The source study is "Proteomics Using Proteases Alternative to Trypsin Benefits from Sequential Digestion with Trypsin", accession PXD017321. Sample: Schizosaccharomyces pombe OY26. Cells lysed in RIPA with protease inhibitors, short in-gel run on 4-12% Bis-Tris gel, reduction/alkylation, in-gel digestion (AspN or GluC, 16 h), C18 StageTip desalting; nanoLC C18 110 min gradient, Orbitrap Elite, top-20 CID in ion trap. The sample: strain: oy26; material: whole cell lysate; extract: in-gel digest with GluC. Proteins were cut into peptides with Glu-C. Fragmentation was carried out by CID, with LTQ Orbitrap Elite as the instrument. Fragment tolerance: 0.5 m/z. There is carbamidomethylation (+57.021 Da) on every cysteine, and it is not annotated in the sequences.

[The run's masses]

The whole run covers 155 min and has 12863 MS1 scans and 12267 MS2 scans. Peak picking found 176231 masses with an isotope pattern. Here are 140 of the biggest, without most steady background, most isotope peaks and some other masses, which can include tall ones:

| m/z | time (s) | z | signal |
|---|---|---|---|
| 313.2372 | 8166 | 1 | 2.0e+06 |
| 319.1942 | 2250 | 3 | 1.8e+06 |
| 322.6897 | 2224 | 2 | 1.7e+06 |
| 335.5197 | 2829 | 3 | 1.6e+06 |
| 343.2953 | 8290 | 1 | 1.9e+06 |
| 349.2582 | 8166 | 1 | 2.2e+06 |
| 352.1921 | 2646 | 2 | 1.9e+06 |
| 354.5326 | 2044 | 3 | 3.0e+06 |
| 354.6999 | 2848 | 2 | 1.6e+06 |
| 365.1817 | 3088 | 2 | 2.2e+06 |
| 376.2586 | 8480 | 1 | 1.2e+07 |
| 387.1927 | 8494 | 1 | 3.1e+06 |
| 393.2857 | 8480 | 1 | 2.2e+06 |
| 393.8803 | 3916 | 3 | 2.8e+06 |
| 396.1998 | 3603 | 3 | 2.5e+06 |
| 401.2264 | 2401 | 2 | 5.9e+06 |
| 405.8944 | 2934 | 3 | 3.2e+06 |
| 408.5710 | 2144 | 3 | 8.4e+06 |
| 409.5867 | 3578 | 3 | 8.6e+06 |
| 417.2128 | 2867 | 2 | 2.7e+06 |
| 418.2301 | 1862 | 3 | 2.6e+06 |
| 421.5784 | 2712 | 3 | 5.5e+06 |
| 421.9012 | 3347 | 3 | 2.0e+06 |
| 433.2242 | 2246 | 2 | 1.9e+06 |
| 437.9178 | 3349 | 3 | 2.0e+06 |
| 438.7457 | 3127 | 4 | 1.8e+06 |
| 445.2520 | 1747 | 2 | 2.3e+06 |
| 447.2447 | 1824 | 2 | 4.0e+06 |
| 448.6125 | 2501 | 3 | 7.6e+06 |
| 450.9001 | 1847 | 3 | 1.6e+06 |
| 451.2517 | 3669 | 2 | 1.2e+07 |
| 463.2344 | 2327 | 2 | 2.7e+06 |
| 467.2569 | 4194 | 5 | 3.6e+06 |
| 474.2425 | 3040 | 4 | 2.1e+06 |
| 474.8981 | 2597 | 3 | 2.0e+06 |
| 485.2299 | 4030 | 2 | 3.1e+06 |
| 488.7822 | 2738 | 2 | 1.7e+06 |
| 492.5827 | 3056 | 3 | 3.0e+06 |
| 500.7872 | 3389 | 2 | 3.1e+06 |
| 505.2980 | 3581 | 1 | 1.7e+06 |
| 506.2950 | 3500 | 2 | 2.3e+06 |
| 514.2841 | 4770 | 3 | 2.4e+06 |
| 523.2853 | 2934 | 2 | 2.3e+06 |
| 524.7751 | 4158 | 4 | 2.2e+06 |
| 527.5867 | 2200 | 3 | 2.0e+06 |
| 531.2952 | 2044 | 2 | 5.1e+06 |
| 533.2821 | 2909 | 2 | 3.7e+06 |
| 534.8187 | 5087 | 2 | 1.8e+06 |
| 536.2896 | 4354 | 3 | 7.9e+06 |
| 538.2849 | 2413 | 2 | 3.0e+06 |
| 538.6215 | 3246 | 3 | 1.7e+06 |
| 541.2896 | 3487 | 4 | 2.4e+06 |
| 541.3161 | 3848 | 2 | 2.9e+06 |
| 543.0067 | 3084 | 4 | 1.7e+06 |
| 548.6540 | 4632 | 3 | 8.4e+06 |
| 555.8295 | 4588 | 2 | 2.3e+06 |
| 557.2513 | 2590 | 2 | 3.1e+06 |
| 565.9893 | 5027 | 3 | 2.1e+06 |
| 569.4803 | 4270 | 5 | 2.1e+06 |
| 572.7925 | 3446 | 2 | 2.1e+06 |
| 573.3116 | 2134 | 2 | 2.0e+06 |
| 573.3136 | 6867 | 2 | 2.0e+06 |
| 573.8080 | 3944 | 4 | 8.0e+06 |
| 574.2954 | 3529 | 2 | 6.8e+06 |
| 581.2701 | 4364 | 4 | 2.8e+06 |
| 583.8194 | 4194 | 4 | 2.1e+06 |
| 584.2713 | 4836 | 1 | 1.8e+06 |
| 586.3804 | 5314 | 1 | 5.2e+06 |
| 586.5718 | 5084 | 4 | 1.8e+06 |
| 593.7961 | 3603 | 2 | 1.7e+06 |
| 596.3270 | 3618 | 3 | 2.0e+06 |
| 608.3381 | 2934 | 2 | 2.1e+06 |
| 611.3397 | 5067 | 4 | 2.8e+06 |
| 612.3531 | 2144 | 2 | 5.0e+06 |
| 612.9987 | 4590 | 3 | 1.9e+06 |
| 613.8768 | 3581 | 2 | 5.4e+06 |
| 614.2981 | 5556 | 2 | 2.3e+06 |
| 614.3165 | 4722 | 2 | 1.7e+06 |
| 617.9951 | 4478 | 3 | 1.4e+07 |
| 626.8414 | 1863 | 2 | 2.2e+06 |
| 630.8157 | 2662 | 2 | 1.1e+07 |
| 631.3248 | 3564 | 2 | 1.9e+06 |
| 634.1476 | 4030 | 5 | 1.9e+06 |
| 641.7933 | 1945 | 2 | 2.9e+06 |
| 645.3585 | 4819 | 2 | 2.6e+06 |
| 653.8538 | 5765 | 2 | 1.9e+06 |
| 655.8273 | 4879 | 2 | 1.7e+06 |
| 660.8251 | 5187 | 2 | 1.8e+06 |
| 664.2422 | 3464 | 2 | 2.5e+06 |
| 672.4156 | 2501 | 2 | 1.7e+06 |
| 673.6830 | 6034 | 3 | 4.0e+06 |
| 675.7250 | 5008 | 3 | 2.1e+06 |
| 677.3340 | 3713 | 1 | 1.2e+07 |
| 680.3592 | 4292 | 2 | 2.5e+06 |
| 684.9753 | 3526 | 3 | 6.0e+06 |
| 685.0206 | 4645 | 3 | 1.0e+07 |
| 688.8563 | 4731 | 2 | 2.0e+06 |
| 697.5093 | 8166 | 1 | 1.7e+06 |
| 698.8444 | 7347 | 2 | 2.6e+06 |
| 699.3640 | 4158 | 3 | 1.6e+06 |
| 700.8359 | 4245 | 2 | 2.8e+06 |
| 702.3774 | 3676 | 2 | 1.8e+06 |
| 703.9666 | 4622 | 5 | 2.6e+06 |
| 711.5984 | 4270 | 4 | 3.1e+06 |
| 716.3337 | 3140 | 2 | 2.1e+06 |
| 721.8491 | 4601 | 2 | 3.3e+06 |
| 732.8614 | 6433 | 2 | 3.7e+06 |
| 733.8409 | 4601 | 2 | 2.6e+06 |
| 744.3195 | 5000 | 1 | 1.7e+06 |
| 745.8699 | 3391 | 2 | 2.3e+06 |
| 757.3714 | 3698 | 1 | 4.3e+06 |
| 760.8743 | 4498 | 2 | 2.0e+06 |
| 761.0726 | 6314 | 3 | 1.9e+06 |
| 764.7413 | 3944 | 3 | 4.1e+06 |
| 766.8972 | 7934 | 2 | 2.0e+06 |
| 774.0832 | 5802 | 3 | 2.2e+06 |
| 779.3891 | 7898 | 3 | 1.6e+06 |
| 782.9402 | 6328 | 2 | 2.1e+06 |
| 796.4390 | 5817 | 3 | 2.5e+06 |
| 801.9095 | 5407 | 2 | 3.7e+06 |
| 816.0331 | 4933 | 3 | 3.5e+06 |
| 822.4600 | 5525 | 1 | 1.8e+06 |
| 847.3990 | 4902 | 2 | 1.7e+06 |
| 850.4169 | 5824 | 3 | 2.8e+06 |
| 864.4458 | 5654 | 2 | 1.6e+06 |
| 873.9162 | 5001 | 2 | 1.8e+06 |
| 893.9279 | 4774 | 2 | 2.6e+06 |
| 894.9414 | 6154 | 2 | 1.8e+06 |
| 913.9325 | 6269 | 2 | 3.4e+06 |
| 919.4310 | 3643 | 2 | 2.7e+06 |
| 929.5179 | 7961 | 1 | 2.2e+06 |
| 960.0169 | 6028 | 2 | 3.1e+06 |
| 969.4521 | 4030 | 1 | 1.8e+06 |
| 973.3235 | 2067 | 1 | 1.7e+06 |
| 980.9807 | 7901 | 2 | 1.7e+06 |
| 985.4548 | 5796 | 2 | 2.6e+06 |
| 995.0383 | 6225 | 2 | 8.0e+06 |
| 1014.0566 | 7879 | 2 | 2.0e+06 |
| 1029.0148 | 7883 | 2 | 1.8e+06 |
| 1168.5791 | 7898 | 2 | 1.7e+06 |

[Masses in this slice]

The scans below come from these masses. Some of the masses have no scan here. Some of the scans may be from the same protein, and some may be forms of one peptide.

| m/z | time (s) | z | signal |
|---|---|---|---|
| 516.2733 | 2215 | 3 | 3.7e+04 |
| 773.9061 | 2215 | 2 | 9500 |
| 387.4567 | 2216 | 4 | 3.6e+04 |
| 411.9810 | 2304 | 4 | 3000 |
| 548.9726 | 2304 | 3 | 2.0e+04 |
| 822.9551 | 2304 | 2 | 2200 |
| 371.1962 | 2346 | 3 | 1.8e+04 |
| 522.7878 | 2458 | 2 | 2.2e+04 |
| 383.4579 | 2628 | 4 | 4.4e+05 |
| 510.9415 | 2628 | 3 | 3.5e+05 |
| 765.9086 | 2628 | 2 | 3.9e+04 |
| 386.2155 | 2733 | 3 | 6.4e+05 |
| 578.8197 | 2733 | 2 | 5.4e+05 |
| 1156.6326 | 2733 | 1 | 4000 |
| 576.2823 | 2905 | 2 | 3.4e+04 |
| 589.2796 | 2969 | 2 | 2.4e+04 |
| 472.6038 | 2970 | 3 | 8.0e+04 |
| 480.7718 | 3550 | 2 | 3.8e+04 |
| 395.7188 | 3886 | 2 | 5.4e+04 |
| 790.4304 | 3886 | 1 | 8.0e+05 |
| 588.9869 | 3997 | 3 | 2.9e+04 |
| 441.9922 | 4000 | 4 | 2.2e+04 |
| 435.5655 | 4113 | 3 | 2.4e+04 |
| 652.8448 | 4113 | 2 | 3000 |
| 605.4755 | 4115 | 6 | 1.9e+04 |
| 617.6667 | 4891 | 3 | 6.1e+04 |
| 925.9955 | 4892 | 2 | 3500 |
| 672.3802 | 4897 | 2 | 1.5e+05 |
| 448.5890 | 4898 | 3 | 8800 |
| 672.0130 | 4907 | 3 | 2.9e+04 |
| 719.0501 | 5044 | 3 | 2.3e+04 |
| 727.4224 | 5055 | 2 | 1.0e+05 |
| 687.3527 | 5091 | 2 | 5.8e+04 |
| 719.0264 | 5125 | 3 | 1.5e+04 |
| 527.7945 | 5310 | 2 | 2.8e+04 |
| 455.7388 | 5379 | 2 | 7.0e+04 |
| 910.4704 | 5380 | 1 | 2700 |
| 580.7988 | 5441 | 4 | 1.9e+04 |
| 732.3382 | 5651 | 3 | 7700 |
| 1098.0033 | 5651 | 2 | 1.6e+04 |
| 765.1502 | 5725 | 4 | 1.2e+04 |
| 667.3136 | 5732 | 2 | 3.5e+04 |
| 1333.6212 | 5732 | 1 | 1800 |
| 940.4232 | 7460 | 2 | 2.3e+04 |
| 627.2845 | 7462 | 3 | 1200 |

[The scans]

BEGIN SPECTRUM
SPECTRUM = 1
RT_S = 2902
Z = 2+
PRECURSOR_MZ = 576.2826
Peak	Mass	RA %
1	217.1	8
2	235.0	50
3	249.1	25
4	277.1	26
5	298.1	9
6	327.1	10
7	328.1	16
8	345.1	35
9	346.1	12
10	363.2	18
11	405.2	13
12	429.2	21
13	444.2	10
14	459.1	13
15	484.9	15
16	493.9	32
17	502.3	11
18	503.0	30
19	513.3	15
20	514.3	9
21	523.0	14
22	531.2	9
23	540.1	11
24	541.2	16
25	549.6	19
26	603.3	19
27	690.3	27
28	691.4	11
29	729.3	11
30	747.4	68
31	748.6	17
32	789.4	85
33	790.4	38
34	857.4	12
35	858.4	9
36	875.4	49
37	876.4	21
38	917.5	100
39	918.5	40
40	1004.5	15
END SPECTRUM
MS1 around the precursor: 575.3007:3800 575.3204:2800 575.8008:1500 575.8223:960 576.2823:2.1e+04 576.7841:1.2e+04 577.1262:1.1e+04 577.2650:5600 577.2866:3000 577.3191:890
Call: FEKPTSVQSE, 99%
Source protein: ATP-dependent RNA helicase dbp9 (dbp9, O60080)
Explained peaks: y2-H2O 217.1, y2 235.0, a2 249.1, b2 277.1, y3 363.2, b3 405.2, y4-H2O 444.2, y9-H2O++ or b9-H2O++ 493.9, b4 502.3, y9++ or b9++ 503.0, b5 603.3, b6 690.3, b6 isotope 691.4, y7 747.4, y7 isotope 748.6, b7 789.4, b7 isotope 790.4, y8-H2O 857.4, y8 875.4, y8 isotope 876.4, b8 917.5, b8 isotope 918.5, y9 or b9 1004.5

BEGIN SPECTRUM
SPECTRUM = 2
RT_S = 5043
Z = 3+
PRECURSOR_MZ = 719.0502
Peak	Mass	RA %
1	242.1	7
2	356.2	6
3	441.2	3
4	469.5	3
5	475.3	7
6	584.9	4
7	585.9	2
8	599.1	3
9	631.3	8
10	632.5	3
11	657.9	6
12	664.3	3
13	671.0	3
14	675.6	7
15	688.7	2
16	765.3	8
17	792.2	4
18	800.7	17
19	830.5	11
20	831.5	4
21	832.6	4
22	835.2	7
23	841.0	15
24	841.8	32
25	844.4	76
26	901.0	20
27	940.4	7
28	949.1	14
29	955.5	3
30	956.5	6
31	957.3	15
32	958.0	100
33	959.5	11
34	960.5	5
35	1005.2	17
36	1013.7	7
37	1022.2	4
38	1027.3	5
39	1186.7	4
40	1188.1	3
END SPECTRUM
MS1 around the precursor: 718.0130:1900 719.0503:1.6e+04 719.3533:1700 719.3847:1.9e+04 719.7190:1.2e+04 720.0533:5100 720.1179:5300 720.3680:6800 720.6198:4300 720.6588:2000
Call: LQNLSATLKNIEQARPTEE, 99%
Source protein: ATP synthase subunit d, mitochondrial (atp7, O94390)
Explained peaks: b2 242.1, b3 356.2, b4 469.5, y4 475.3, y10-H2O++ 584.9, b11++ 599.1, y5 631.3, y11++ 657.9, y14++ 800.7, y7 830.5, y7 isotope 831.5, b15++ 841.0, y15++ 844.4, b17++ 940.4, y17++ 957.3, y8 959.5, y8 isotope 960.5, y10 1186.7

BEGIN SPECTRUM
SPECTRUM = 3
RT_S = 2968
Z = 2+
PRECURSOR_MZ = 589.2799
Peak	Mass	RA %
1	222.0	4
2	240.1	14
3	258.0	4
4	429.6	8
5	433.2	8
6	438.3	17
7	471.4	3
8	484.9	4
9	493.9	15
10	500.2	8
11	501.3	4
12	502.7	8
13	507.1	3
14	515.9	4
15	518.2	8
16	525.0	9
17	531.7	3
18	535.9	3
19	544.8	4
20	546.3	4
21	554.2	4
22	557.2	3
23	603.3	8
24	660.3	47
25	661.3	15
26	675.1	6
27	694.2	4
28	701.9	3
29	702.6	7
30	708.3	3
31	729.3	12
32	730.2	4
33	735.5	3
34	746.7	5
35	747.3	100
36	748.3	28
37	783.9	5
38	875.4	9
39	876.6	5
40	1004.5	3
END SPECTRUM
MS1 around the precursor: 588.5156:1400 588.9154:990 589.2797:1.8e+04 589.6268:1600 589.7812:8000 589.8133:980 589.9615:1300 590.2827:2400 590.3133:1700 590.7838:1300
Call: [Acetyl]-MEKSGGIREE, 99%
Source protein: ATP-dependent RNA helicase dbp9 (dbp9, O60080)
Explained peaks: y3 433.2, y8++ 438.3, y9-H2O++ 493.9, b4-H2O 500.2, y9++ 502.7, b4 518.2, y4 546.3, b5-H2O 557.2, y5 603.3, y6 660.3, y6 isotope 661.3, y7-H2O 729.3, y7 747.3, y7 isotope 748.3, y8 875.4, y8 isotope 876.6, y9 1004.5

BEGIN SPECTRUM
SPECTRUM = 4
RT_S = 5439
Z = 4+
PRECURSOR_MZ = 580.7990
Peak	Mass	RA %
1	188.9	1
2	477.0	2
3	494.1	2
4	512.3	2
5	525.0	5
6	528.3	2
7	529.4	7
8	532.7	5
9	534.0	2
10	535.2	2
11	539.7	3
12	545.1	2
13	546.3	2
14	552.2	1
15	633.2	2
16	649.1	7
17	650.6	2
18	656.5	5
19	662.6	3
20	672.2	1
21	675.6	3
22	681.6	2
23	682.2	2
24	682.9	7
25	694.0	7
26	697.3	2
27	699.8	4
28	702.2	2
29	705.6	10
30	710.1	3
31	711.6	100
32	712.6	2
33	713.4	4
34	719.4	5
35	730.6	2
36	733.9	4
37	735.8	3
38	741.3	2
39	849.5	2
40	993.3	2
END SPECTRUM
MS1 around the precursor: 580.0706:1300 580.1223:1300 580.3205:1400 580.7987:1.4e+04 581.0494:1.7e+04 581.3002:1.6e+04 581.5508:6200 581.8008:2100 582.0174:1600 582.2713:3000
Call: no confident match

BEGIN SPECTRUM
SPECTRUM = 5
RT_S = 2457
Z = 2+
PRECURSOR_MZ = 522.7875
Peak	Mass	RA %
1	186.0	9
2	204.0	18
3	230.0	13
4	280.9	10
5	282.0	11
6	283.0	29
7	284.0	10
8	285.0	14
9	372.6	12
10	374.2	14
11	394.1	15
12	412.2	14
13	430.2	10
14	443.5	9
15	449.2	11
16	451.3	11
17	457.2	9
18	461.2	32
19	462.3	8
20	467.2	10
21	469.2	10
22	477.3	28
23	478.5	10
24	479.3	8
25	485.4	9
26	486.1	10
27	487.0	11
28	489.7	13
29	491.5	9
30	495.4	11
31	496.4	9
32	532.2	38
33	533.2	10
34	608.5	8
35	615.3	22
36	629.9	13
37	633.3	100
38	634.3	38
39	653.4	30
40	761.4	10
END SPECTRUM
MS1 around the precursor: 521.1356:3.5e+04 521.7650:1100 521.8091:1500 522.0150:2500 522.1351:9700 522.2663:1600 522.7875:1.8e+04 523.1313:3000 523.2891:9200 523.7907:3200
Call: [Gln->pyro-Glu]-QATKTASGLGK, 99%
Source protein: Pyrroline-5-carboxylate reductase (pro3, Q9P7Y7)
Explained peaks: y2-H2O 186.0, y2 204.0, y4 374.2, b4-H2O 394.1, b4 412.2, y5 461.2, y5 isotope 462.3, y10++ 467.2, y6 532.2, y6 isotope 533.2, y7-H2O 615.3, y7 633.3, y7 isotope 634.3, y8 761.4

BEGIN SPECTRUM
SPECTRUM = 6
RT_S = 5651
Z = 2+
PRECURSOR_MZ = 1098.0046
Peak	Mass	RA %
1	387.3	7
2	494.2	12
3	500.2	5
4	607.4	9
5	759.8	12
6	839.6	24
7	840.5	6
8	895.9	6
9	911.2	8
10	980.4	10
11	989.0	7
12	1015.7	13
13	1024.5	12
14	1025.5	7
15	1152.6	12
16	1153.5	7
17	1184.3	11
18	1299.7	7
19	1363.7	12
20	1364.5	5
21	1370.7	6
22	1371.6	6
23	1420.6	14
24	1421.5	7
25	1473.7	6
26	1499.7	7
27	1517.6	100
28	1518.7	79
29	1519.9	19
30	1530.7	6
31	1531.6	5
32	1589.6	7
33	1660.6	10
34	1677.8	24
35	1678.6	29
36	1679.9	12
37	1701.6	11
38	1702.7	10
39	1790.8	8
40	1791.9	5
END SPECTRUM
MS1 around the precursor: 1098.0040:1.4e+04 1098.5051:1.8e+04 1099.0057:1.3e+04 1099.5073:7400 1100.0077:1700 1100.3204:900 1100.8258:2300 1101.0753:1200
Call: SMSVICPGPNATEEDIKFAE, 99%
Source protein: Pyrroline-5-carboxylate reductase (pro3, Q9P7Y7)
Explained peaks: b4-H2O 387.3, y4 494.2, b5-H2O 500.2, y5 607.4, y14++ 759.8, y15++ 839.6, y16++ 895.9, b9-H2O 911.2, y8 980.4, b19++ 1024.5, y10 1152.6, y10 isotope 1153.5, y12 1363.7, y12 isotope 1364.5, y13 1420.6, y13 isotope 1421.5, b14 1473.7, y14-H2O 1499.7, y14 1517.6, y14 isotope 1518.7, y15-NH3 1660.6, y15 1677.8, y15 isotope 1678.6, b16 1701.6, b16 isotope 1702.7, y16 1790.8, y16 isotope 1791.9

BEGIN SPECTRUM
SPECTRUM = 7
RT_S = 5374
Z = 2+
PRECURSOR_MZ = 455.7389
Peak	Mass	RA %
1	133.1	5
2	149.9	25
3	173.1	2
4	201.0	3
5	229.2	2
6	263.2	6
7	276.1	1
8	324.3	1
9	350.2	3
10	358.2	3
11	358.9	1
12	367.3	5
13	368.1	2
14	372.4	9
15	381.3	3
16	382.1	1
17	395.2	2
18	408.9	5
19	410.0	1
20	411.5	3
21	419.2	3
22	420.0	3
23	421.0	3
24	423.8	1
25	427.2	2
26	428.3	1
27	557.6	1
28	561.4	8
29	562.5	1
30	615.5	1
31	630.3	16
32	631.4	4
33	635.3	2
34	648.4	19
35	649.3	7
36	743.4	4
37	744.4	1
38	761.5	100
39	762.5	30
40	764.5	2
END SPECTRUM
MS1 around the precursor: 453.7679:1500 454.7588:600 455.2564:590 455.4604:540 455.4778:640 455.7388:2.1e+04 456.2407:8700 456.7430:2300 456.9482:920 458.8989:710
Call: KFGDLSIM, 99%
Source protein: ATP synthase subunit d, mitochondrial (atp7, O94390)
Explained peaks: y1-NH3 133.1, y1 149.9, y2 263.2, y3 350.2, b7-H2O++ 372.4, b5 561.4, b5 isotope 562.5, b6-H2O 630.3, b6 648.4, b6 isotope 649.3, b7-H2O 743.4, b7 761.5, b7 isotope 762.5

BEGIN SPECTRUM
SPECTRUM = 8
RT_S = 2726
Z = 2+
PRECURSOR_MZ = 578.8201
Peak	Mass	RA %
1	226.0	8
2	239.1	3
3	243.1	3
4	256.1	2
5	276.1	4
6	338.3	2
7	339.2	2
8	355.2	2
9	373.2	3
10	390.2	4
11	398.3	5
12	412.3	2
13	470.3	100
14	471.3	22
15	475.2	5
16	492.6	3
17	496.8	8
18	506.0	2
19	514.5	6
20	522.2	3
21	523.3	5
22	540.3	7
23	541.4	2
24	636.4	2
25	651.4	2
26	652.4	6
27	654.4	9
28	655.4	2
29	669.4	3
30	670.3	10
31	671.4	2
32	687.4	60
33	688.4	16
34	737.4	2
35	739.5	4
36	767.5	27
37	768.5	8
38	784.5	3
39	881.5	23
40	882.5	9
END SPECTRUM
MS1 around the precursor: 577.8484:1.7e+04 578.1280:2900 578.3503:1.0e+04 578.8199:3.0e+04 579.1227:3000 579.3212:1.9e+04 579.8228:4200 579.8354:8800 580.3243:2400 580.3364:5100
Call: VRVDPSLNKE, 99%
Source protein: Large ribosomal subunit protein eL31 (rpl31, Q9URX6)
Explained peaks: b2-NH3 239.1, b2 256.1, y2 276.1, b3-NH3 338.3, b3 355.2, y3-NH3 373.2, y3 390.2, b4 470.3, b4 isotope 471.3, b6-H2O 636.4, b6 654.4, b6 isotope 655.4, y6-H2O 669.4, y6-NH3 670.3, y6-NH3 isotope 671.4, y6 687.4, y6 isotope 688.4, a7 739.5, b7 767.5, b7 isotope 768.5, y7-H2O 784.5, b8 881.5, b8 isotope 882.5

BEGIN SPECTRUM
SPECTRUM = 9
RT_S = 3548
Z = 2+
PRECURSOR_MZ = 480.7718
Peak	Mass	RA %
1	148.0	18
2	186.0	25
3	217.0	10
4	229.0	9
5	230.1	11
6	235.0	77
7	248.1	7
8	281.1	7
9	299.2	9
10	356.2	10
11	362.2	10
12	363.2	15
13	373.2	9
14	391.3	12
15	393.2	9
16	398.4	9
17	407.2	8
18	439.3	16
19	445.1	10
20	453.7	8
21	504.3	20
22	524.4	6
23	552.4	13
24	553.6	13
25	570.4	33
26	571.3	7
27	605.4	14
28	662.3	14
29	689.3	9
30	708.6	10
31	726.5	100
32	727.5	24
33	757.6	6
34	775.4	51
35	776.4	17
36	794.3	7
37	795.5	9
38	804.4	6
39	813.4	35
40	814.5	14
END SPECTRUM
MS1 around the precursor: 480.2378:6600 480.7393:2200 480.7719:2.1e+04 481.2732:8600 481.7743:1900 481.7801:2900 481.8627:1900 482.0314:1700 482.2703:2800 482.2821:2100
Call: GKIGTLGVSE, 99%
Source protein: Putative glutamate--cysteine ligase regulatory subunit (SPCC737.06c, O94246)
Explained peaks: y1 148.0, b2 186.0, y2 235.0, b3-H2O 281.1, b3 299.2, b4 356.2, y4-H2O 373.2, y4 391.3, b9++ 407.2, b5-H2O 439.3, y5 504.3, b6-H2O 552.4, b6 570.4, b6 isotope 571.3, y6 605.4, y7 662.3, b8 726.5, b8 isotope 727.5, y8 775.4, y8 isotope 776.4, b9-H2O 795.5, b9 813.4, b9 isotope 814.5

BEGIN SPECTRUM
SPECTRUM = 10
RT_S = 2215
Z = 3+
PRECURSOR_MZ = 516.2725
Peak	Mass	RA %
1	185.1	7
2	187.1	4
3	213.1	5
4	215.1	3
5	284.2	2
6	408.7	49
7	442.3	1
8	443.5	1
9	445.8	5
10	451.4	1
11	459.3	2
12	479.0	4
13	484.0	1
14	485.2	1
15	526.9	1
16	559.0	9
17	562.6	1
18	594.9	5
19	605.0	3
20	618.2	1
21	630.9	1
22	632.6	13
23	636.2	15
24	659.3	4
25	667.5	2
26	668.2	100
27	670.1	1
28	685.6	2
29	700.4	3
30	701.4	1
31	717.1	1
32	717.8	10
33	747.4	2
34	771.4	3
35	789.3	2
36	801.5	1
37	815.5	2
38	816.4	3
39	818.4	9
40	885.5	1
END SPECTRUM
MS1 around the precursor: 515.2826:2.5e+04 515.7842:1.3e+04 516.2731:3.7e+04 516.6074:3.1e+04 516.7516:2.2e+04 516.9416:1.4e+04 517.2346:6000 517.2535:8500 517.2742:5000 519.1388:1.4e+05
Call: IVAFAQKHM[Oxidation]QTKE, 98%
Source protein: Large ribosomal subunit protein eL31 (rpl31, Q9URX6)
Explained peaks: a2 185.1, b2 213.1, y11+++ 445.8, y9++ 559.0, y10++ 632.6, b11++ 636.2, y11++ 668.2, b12++ 700.4, y12++ 717.8, y6-H2O 771.4, y6 789.3

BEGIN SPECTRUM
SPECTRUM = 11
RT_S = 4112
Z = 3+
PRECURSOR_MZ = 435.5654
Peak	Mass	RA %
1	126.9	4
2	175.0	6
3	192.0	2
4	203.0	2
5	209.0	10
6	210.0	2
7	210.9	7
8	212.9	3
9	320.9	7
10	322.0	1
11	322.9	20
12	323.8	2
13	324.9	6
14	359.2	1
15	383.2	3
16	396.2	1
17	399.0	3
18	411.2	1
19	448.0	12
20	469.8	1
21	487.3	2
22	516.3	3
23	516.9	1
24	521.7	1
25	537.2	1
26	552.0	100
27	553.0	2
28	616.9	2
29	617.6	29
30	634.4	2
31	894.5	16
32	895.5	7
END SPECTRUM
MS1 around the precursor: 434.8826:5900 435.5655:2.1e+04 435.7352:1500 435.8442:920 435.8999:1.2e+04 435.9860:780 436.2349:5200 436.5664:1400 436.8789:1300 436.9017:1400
Call: AMAHPYFQVLK, 99%
Source protein: Casein kinase II subunit alpha (cka1, P40231)
Explained peaks: a2 175.0, b2 203.0, a4 383.2, y7++ 448.0, y8++ 516.3, y9++ 552.0, y10++ 617.6, y5 634.4, y7 894.5, y7 isotope 895.5

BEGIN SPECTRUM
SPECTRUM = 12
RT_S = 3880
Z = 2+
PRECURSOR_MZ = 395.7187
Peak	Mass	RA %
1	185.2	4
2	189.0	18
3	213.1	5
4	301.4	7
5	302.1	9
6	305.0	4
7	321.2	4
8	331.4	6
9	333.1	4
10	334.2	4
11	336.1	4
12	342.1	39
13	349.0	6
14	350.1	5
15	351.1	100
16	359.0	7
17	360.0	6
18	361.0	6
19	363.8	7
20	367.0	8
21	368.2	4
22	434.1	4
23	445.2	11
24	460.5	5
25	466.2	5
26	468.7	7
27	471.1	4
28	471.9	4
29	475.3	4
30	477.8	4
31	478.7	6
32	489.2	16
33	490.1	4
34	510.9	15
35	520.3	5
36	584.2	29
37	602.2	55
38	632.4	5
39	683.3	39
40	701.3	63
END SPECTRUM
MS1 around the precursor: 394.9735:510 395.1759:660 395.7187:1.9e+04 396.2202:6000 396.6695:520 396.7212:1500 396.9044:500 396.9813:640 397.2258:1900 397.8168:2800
Call: SATASALVA, 95%
Source protein: Small ribosomal subunit protein uS15 (rps13, P28189)
Explained peaks: y2 189.0, y3 302.1, b6-H2O 471.1, b6 489.2, b6 isotope 490.1, b7-H2O 584.2, b7 602.2, y7 632.4, b8-H2O 683.3, b8 701.3

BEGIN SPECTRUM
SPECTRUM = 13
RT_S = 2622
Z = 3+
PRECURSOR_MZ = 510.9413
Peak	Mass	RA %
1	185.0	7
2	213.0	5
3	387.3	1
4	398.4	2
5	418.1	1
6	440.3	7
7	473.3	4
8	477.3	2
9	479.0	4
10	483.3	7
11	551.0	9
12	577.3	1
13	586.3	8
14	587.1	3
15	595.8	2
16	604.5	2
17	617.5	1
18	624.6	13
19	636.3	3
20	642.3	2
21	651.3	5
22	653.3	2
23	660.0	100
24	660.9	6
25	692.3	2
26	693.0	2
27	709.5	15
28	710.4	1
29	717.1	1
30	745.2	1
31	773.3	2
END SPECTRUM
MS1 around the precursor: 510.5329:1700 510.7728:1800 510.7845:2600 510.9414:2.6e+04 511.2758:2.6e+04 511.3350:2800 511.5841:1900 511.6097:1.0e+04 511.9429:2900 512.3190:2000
Relative to scan 10, the neutral mass is about 15.99 Da lighter. Recurring here: that scan's b2. Moved by the same mass, divided by the ion's charge: scan 10's y6 to 773.3, y9++ to 551.0, y10++ to 624.6, y11++ to 660.0, y12++ to 709.5.
Call: IVAFAQKHMQTKE, 99%
Source protein: Large ribosomal subunit protein eL31 (rpl31, Q9URX6)
Explained peaks: a2 185.0, b2 213.0, y12+++ 473.3, y9++ 551.0, y10++ 624.6, y5 636.3, y11++ 660.0, y12++ 709.5, y6 773.3

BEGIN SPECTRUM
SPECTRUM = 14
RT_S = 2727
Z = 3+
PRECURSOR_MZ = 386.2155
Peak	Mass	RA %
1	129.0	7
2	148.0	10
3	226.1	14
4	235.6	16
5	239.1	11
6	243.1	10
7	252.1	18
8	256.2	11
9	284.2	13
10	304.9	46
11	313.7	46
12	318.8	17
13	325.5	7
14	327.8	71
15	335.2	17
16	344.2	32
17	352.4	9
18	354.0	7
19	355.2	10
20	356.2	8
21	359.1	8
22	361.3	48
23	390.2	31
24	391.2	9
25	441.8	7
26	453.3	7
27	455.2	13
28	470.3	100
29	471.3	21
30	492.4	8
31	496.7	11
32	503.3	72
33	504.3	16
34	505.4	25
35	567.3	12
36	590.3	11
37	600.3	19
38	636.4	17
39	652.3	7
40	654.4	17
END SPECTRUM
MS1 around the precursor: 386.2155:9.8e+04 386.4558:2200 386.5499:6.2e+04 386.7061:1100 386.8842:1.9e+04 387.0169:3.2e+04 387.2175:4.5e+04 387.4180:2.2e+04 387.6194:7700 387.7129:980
Same neutral mass as scan 8, in a different charge state and at about the same time. Shared peaks include scan 8's b2, b3, b4, b6 and y3.
Call: VRVDPSLNKE, 99%
Source protein: Large ribosomal subunit protein eL31 (rpl31, Q9URX6)
Explained peaks: y1 148.0, b4++ 235.6, y4++ 252.1, b2 256.2, b5++ 284.2, b6-H2O++ 318.8, b6++ 327.8, y6-H2O++ 335.2, y6++ 344.2, b3 355.2, y3 390.2, y3 isotope 391.2, b4-NH3 453.3, b4 470.3, b4 isotope 471.3, y4 503.3, y4 isotope 504.3, b9++ 505.4, b5 567.3, y5 590.3, b6-H2O 636.4, b6 654.4

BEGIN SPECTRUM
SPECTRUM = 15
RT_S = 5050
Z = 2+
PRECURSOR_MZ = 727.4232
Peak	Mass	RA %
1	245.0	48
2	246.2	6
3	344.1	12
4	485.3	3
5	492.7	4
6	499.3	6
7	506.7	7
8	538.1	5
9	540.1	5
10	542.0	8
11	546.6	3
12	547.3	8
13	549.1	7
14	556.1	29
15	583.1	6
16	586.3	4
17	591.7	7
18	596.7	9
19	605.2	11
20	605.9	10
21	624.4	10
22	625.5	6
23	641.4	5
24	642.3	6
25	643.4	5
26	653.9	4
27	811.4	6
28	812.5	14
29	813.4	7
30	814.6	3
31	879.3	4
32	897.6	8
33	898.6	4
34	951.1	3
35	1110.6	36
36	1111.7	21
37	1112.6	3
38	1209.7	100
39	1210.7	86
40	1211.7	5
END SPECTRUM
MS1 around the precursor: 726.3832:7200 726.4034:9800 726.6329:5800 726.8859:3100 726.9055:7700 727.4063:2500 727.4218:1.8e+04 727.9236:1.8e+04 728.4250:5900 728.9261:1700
Call: LQRLISSVNVVPE, 99%
Source protein: Putative glutamate--cysteine ligase regulatory subunit (SPCC737.06c, O94246)
Explained peaks: y2 245.0, y3 344.1, b10++ 556.1, b11++ 605.2, b5 624.4, b12++ 653.9, y8-H2O 812.5, b8 897.6, b8 isotope 898.6, b10 1110.6, b10 isotope 1111.7, b11 1209.7, b11 isotope 1210.7

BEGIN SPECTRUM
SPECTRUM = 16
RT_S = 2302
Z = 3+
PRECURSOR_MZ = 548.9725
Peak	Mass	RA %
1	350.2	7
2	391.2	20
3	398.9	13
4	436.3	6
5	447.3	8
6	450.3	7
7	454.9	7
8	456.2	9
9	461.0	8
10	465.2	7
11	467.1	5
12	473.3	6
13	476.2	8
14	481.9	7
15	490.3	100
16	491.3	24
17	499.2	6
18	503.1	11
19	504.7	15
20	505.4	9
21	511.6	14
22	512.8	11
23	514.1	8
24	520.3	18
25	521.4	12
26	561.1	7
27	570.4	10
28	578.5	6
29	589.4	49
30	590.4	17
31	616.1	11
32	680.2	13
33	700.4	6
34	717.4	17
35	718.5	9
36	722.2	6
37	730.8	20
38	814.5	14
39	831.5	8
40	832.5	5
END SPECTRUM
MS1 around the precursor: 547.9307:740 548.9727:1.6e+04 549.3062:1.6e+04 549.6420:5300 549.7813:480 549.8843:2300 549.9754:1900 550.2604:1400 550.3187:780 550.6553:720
Call: ANTKKSAINQVVTRD, 99%
Source protein: Large ribosomal subunit protein eL31 (rpl31, Q9URX6)
Explained peaks: y3 391.2, b8-H2O++ 398.9, y4 490.3, y4 isotope 491.3, b11++ 578.5, y5 589.4, y5 isotope 590.4, y11++ 616.1, y12++ 680.2, y6-NH3 700.4, y6 717.4, y6 isotope 718.5, y13++ 730.8, b8 814.5, y7 831.5, y7 isotope 832.5

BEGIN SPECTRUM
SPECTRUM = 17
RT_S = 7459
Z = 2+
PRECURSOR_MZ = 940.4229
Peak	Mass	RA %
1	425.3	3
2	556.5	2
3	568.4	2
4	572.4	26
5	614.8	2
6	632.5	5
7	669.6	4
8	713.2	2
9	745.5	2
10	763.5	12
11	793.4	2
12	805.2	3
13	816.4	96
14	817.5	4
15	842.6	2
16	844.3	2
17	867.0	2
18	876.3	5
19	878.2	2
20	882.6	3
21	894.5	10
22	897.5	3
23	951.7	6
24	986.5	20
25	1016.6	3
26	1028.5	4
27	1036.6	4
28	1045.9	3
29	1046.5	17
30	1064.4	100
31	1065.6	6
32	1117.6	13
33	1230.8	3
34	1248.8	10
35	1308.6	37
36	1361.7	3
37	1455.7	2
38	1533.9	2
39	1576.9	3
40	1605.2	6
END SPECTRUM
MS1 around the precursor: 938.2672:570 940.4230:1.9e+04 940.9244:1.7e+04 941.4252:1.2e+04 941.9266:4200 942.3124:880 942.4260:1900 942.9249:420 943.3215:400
Call: AMTDGGVMMGIPFPQAQE, 99%
Source protein: Pyrroline-5-carboxylate reductase (pro3, Q9P7Y7)
Explained peaks: y5 572.4, b7 632.5, b8-H2O 745.5, b8 763.5, y7 816.4, y7 isotope 817.5, b9-H2O 876.3, b9 894.5, b10 951.7, y9 986.5, a11 1036.6, b11-H2O 1046.5, b11 1064.4, b11 isotope 1065.6, y10 1117.6, y11-H2O 1230.8, y11 1248.8, b13 1308.6, b15 1533.9

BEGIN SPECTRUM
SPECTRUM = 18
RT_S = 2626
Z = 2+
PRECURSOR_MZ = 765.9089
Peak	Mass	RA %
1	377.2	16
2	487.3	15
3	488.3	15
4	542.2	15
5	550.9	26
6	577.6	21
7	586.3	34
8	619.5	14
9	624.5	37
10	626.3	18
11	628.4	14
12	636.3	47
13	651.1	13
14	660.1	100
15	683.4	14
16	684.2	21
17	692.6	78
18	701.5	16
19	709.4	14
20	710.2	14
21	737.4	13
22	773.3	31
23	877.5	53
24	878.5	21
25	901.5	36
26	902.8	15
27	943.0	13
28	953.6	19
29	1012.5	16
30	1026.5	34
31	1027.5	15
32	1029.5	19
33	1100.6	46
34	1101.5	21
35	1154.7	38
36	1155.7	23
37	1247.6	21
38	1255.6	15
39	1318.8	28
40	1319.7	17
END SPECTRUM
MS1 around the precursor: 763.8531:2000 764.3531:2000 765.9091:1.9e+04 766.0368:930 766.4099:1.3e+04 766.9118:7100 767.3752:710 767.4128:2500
The same neutral mass as scan 13, in a different charge state and at about the same time. The peaks in common include that scan's y5, y6, y9++, y10++, y11++ and y12++.
Call: IVAFAQKHMQTKE, 99%
Source protein: Large ribosomal subunit protein eL31 (rpl31, Q9URX6)
Explained peaks: y3 377.2, y4-H2O 487.3, y9++ 550.9, y10++ 624.5, b11++ 628.4, y5 636.3, y11++ 660.1, b12++ 692.6, y12++ 709.4, y6 773.3, b8-H2O 877.5, y7 901.5, y8-NH3 1012.5, b9 1026.5, b9 isotope 1027.5, y8 1029.5, y9 1100.6, y9 isotope 1101.5, b10 1154.7, b10 isotope 1155.7, y10 1247.6, b11 1255.6, y11 1318.8, y11 isotope 1319.7

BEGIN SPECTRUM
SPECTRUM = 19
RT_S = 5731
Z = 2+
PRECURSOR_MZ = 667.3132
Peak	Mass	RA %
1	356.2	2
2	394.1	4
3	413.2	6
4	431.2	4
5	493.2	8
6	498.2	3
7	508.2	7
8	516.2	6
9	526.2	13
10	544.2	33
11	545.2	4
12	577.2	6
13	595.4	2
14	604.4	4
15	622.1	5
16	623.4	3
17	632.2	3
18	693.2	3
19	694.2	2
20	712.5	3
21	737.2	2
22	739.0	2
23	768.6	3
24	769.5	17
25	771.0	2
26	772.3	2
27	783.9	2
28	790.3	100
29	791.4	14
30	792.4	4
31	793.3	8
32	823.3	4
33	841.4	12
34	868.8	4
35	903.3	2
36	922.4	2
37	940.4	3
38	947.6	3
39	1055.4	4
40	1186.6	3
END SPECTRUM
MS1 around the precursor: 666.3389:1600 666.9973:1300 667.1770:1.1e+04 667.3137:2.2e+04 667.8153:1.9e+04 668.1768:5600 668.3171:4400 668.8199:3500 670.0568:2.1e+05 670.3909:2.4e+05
Call: IESTLPAEVDME, 99%
Source protein: Myosin regulatory light chain cdc4 (cdc4, Q09196)
Explained peaks: y3 394.1, b4-H2O 413.2, b4 431.2, y4 493.2, a5 516.2, b5-H2O 526.2, b5 544.2, b5 isotope 545.2, y5 622.1, y6 693.2, b7 712.5, y7-H2O 772.3, y7 790.3, y7 isotope 791.4, b8-H2O 823.3, b8 841.4, y8 903.3, b9-H2O 922.4, b9 940.4, b10 1055.4, b11 1186.6

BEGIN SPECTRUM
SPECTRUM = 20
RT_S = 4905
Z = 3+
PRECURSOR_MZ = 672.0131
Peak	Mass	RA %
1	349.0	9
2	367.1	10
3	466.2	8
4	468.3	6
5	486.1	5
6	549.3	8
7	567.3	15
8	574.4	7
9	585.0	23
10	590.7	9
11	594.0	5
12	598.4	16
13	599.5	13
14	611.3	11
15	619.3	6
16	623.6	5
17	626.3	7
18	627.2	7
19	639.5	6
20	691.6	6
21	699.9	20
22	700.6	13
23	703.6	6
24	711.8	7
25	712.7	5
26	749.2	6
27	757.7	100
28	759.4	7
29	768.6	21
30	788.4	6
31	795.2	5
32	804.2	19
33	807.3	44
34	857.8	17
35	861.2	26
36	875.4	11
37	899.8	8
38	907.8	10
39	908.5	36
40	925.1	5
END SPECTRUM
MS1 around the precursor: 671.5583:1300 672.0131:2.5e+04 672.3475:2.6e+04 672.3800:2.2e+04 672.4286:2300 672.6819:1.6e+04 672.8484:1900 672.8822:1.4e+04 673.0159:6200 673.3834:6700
Call: QATTVDFATYRSVLANKE, 90%
Source protein: ATP synthase subunit d, mitochondrial (atp7, O94390)
Explained peaks: b9++ 468.3, y5 574.4, y10++ 590.7, y11++ 626.3, y12++ 699.9, y13++ 757.7, b14-H2O++ 768.6, y14++ 807.3, y15++ 857.8, b16-H2O++ 861.2, y16++ 908.5

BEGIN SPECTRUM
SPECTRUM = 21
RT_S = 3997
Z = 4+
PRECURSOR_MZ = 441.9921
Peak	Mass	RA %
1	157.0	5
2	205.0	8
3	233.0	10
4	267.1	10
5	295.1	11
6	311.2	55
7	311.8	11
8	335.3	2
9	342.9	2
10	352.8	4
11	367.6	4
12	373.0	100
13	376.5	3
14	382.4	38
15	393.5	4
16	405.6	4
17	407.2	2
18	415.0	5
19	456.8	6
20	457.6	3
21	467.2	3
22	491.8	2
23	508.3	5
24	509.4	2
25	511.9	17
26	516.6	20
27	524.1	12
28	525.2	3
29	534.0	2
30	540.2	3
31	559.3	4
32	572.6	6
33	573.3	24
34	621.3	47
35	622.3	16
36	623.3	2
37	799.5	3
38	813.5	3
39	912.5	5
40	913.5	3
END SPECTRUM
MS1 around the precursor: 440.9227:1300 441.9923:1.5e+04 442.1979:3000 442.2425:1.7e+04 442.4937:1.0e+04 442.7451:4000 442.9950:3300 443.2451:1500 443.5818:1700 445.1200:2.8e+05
Call: TMVTKGKWVIPGYRE, 99%
Source protein: ATP synthase subunit d, mitochondrial (atp7, O94390)
Explained peaks: a2 205.0, b2 233.0, y5++ 311.2, b10+++ 382.4, y3 467.2, y13+++ 511.9, b9++ 516.6, y4 524.1, y4 isotope 525.2, b10++ 573.3, y5 621.3, y5 isotope 622.3

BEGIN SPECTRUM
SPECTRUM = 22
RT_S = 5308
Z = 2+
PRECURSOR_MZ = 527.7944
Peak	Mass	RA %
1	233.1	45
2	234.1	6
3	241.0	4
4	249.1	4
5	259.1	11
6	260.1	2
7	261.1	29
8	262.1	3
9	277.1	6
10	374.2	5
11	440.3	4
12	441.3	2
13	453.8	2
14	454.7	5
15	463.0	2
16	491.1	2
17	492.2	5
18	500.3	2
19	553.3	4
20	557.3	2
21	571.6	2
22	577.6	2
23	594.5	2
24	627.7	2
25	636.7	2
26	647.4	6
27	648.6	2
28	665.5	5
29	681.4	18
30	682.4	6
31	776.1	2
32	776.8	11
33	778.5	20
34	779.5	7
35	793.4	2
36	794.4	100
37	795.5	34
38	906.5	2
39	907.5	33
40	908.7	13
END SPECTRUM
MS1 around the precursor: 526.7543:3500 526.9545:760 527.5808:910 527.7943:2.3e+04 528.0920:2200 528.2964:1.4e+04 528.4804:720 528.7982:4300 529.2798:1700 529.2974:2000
Call: FILKYIEE, 99%
Source protein: ATP synthase subunit K, mitochondrial (atp19, C6Y4A3)
Explained peaks: a2 233.1, y2-H2O 259.1, b2 261.1, y2 277.1, b3 374.2, y4 553.3, b5-H2O 647.4, b5 665.5, y5 681.4, y5 isotope 682.4, b6 778.5, b6 isotope 779.5, y6 794.4, y6 isotope 795.5, y7 907.5, y7 isotope 908.7

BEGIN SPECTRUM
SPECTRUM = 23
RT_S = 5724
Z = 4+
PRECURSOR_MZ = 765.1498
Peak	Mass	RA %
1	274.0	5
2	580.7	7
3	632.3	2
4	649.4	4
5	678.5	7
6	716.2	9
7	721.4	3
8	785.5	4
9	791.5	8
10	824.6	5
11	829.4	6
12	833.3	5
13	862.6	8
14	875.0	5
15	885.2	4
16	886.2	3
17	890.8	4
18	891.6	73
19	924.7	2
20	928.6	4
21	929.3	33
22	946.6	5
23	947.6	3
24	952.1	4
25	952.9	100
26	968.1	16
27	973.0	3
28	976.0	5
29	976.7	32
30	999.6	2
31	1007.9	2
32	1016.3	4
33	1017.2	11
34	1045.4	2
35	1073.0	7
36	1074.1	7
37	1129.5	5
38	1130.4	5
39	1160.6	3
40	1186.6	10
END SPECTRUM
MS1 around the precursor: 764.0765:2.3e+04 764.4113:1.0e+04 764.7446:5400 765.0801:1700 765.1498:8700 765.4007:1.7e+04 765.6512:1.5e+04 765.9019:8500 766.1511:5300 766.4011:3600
Call: MAAISNVLLLSCKPQAAEDVLNSPKMKE, 99%
Source protein: Pyrroline-5-carboxylate reductase (pro3, Q9P7Y7)
Explained peaks: b3 274.0, y10++ 580.7, y5 632.3, y13++ or y19+++ 716.2, y21+++ 791.5, y7 833.3, y24+++ 891.6, y8-NH3 or y25+++ 929.3, y26+++ 952.9, y17++ 973.0, y27+++ 976.7, y9 1045.4, y19++ 1073.0, y20++ 1129.5, y10 1160.6, y21++ 1186.6

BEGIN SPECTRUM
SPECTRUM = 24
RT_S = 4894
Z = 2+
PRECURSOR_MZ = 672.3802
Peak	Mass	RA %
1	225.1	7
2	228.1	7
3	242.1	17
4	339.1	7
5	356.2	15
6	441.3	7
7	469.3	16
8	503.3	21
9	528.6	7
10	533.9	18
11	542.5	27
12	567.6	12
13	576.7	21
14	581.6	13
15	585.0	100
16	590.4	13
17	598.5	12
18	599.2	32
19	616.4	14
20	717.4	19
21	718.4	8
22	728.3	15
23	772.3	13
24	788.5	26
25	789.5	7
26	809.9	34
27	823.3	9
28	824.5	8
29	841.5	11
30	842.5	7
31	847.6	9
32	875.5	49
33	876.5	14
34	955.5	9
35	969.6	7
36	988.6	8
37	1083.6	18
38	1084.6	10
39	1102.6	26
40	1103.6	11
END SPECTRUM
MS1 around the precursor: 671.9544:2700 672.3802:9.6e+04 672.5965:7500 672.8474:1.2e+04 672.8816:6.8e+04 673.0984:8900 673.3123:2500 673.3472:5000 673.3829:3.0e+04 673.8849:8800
Compared with scan 2, this peptide measures about 811.38 Da lighter. Recurring here: that scan's b2, b3, b4 and b11++.
Call: LQNLSATLKNIE, 99%
Source protein: ATP synthase subunit d, mitochondrial (atp7, O94390)
Explained peaks: b2-NH3 225.1, b2 242.1, b3-NH3 339.1, b3 356.2, a4 441.3, b4 469.3, y4 503.3, b10++ 542.5, b11++ 599.2, y5 616.4, y6 717.4, y6 isotope 718.4, b7 728.3, y7 788.5, y7 isotope 789.5, b8 841.5, b8 isotope 842.5, y8 875.5, y8 isotope 876.5, b9 969.6, y9 988.6, b10 1083.6, y10 1102.6, y10 isotope 1103.6

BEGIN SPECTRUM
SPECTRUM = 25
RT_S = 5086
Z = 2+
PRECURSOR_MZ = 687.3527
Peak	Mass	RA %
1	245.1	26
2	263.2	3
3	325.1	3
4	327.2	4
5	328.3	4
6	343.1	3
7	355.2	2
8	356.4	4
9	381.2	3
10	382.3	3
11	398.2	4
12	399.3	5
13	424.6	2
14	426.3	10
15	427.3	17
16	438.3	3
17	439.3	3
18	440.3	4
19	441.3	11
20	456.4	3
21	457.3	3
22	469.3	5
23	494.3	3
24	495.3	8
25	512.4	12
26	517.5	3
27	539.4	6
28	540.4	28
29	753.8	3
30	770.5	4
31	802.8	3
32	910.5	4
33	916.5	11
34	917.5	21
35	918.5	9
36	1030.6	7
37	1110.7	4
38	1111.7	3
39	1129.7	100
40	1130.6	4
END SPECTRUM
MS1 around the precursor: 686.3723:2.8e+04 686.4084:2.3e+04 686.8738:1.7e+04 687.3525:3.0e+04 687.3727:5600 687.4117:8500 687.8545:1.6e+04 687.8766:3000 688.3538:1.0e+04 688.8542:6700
Call: ITIEDMKQAVPE, 90%
Source protein: ATP synthase subunit d, mitochondrial (atp7, O94390)
Explained peaks: y2 245.1, b3 328.3, y4-NH3 398.2, b4-H2O 439.3, b4 457.3, y8 917.5, y8 isotope 918.5, b9 1030.6, b10 1129.7, b10 isotope 1130.6

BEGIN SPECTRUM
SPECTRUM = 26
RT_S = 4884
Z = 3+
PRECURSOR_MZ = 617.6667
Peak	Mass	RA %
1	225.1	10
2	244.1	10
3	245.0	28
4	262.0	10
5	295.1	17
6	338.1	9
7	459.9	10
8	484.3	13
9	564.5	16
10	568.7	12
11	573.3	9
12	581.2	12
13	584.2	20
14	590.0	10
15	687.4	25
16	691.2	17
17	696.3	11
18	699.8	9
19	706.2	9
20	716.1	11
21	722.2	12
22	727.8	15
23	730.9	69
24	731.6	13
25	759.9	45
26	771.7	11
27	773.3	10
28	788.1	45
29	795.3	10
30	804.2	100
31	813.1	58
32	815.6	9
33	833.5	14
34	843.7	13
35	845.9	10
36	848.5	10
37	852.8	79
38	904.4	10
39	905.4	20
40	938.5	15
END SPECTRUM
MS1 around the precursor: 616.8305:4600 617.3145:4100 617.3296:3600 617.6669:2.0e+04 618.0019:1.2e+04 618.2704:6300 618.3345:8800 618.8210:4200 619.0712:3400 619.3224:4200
Call: LRYVLTSLGEKLSNEE, 90%
Source protein: Myosin regulatory light chain cdc4 (cdc4, Q09196)
Explained peaks: y5-H2O 573.3, b12++ 687.4, b13++ 730.9, b14++ 788.1, b7-H2O 815.6, b7 833.5, y7 848.5, b15++ 852.8, y8 905.4

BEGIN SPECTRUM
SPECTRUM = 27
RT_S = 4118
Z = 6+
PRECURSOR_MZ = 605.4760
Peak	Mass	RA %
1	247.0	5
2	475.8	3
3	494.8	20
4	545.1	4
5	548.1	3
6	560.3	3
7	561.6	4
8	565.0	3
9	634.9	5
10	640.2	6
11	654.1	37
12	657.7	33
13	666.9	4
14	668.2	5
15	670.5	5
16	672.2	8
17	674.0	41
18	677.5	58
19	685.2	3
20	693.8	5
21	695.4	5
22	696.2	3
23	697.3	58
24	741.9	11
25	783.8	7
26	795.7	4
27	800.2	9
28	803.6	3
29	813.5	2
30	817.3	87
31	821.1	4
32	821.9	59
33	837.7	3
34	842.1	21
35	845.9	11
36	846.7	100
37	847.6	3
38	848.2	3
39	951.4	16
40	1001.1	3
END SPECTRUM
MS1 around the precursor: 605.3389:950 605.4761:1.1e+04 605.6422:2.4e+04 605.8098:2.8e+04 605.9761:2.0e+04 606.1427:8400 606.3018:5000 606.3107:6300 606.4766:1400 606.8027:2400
Call: GRMHSKGKGIASSALPYVRSPPAWCKADADSVVE, 60%
Source protein: Small ribosomal subunit protein uS15 (rps13, P28189), if the peptide is right
Explained peaks: y2 247.0, y5 548.1, b6 697.3, b15++ 741.9, b24+++ 845.9

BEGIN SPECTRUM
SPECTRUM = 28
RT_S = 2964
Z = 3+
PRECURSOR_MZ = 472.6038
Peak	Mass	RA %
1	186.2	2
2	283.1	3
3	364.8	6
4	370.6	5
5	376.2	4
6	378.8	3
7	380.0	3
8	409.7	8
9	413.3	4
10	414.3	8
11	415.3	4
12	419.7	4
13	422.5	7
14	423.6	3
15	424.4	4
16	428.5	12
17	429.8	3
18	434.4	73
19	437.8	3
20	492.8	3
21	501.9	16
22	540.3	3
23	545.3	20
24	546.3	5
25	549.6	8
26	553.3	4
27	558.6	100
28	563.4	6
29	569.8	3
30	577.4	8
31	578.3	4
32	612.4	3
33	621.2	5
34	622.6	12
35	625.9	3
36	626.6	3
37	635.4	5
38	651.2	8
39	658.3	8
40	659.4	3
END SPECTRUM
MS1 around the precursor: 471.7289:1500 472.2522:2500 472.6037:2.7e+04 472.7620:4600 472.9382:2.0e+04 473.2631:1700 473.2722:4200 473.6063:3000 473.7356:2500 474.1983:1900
Call: DGKIRSTIARGIE, 99%
Source protein: Pyrroline-5-carboxylate reductase (pro3, Q9P7Y7)
Explained peaks: b4 414.3, y12+++ 434.4, y9++ 501.9, y5 545.3, y5 isotope 546.3, y10++ 558.6, y11++ 622.6, y12++ 651.2, y6 658.3, y6 isotope 659.4

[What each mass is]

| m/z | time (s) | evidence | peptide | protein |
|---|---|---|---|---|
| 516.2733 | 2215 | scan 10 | IVAFAQKHM[Oxidation]QTKE | rpl31 |
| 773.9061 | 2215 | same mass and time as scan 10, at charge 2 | IVAFAQKHM[Oxidation]QTKE | rpl31 |
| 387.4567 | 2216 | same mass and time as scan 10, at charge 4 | IVAFAQKHM[Oxidation]QTKE | rpl31 |
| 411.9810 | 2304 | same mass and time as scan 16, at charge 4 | ANTKKSAINQVVTRD | rpl31 |
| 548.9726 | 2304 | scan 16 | ANTKKSAINQVVTRD | rpl31 |
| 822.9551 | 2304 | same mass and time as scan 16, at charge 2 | ANTKKSAINQVVTRD | rpl31 |
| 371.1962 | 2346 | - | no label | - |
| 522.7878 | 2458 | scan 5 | [Gln->pyro-Glu]-QATKTASGLGK | pro3 |
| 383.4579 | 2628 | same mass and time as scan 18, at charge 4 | IVAFAQKHMQTKE | rpl31 |
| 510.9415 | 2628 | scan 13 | IVAFAQKHMQTKE | rpl31 |
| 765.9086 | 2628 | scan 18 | IVAFAQKHMQTKE | rpl31 |
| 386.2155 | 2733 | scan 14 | VRVDPSLNKE | rpl31 |
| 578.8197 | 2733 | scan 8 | VRVDPSLNKE | rpl31 |
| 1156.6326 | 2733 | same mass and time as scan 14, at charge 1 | VRVDPSLNKE | rpl31 |
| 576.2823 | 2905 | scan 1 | FEKPTSVQSE | dbp9 |
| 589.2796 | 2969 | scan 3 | [Acetyl]-MEKSGGIREE | dbp9 |
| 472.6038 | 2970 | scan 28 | DGKIRSTIARGIE | pro3 |
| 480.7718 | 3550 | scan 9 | GKIGTLGVSE | SPCC737.06c |
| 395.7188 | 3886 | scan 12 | SATASALVA | rps13 |
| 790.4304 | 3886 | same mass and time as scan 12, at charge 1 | SATASALVA | rps13 |
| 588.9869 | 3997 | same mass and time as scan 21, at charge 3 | TMVTKGKWVIPGYRE | atp7 |
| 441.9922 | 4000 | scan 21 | TMVTKGKWVIPGYRE | atp7 |
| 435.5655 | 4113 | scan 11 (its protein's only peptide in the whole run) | AMAHPYFQVLK | cka1 (rests on one peptide) |
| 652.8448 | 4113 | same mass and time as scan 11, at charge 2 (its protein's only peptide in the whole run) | AMAHPYFQVLK | cka1 (rests on one peptide) |
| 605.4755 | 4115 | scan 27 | GRMHSKGKGIASSALPYVRSPPAWCKADADSVVE (uncertain) | rps13, if the peptide is right |
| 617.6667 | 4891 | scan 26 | LRYVLTSLGEKLSNEE | cdc4 |
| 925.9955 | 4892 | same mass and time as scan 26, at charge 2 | LRYVLTSLGEKLSNEE | cdc4 |
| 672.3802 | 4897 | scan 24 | LQNLSATLKNIE | atp7 |
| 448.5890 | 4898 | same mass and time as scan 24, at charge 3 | LQNLSATLKNIE | atp7 |
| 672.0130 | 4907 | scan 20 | QATTVDFATYRSVLANKE | atp7 |
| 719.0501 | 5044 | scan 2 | LQNLSATLKNIEQARPTEE | atp7 |
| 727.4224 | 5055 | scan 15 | LQRLISSVNVVPE | SPCC737.06c |
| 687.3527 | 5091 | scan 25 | ITIEDMKQAVPE | atp7 |
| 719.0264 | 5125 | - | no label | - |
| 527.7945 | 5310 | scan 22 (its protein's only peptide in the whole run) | FILKYIEE | atp19 (rests on one peptide) |
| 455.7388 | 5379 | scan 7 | KFGDLSIM | atp7 |
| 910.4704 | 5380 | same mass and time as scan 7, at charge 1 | KFGDLSIM | atp7 |
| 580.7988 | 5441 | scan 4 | no label | - |
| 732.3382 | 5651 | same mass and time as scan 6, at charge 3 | SMSVICPGPNATEEDIKFAE | pro3 |
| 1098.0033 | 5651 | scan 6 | SMSVICPGPNATEEDIKFAE | pro3 |
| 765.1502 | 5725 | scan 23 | MAAISNVLLLSCKPQAAEDVLNSPKMKE | pro3 |
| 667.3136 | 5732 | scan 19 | IESTLPAEVDME | cdc4 |
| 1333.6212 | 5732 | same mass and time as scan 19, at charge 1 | IESTLPAEVDME | cdc4 |
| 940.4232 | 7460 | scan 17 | AMTDGGVMMGIPFPQAQE | pro3 |
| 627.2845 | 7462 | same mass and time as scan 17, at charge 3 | AMTDGGVMMGIPFPQAQE | pro3 |

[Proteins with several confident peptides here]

- Scans 1 and 3: 2 peptides of ATP-dependent RNA helicase dbp9 (dbp9, O60080). These scans cover residues 1-10 and 34-43 of its 595 residues.
- Scans 2, 7, 20, 21, 24 and 25: 6 peptides of ATP synthase subunit d, mitochondrial (atp7, O94390). These scans cover residues 51-68, 116-146 and 153-175 of its 175 residues.
- Scans 5, 6, 17, 23 and 28: 5 peptides of Pyrroline-5-carboxylate reductase (pro3, Q9P7Y7). These scans cover residues 74-101, 144-163, 200-217 and 259-282 of its 282 residues.
- Scans 8, 10, 13, 14, 16 and 18: 3 peptides of Large ribosomal subunit protein eL31 (rpl31, Q9URX6). These scans cover residues 2-16 and 41-63 of its 113 residues.
- Scans 9 and 15: 2 peptides of Putative glutamate--cysteine ligase regulatory subunit (SPCC737.06c, O94246). These scans cover residues 172-181 and 187-199 of its 287 residues.
- Scans 19 and 26: 2 peptides of Myosin regulatory light chain cdc4 (cdc4, Q09196). These scans cover residues 47-58 and 99-114 of its 141 residues.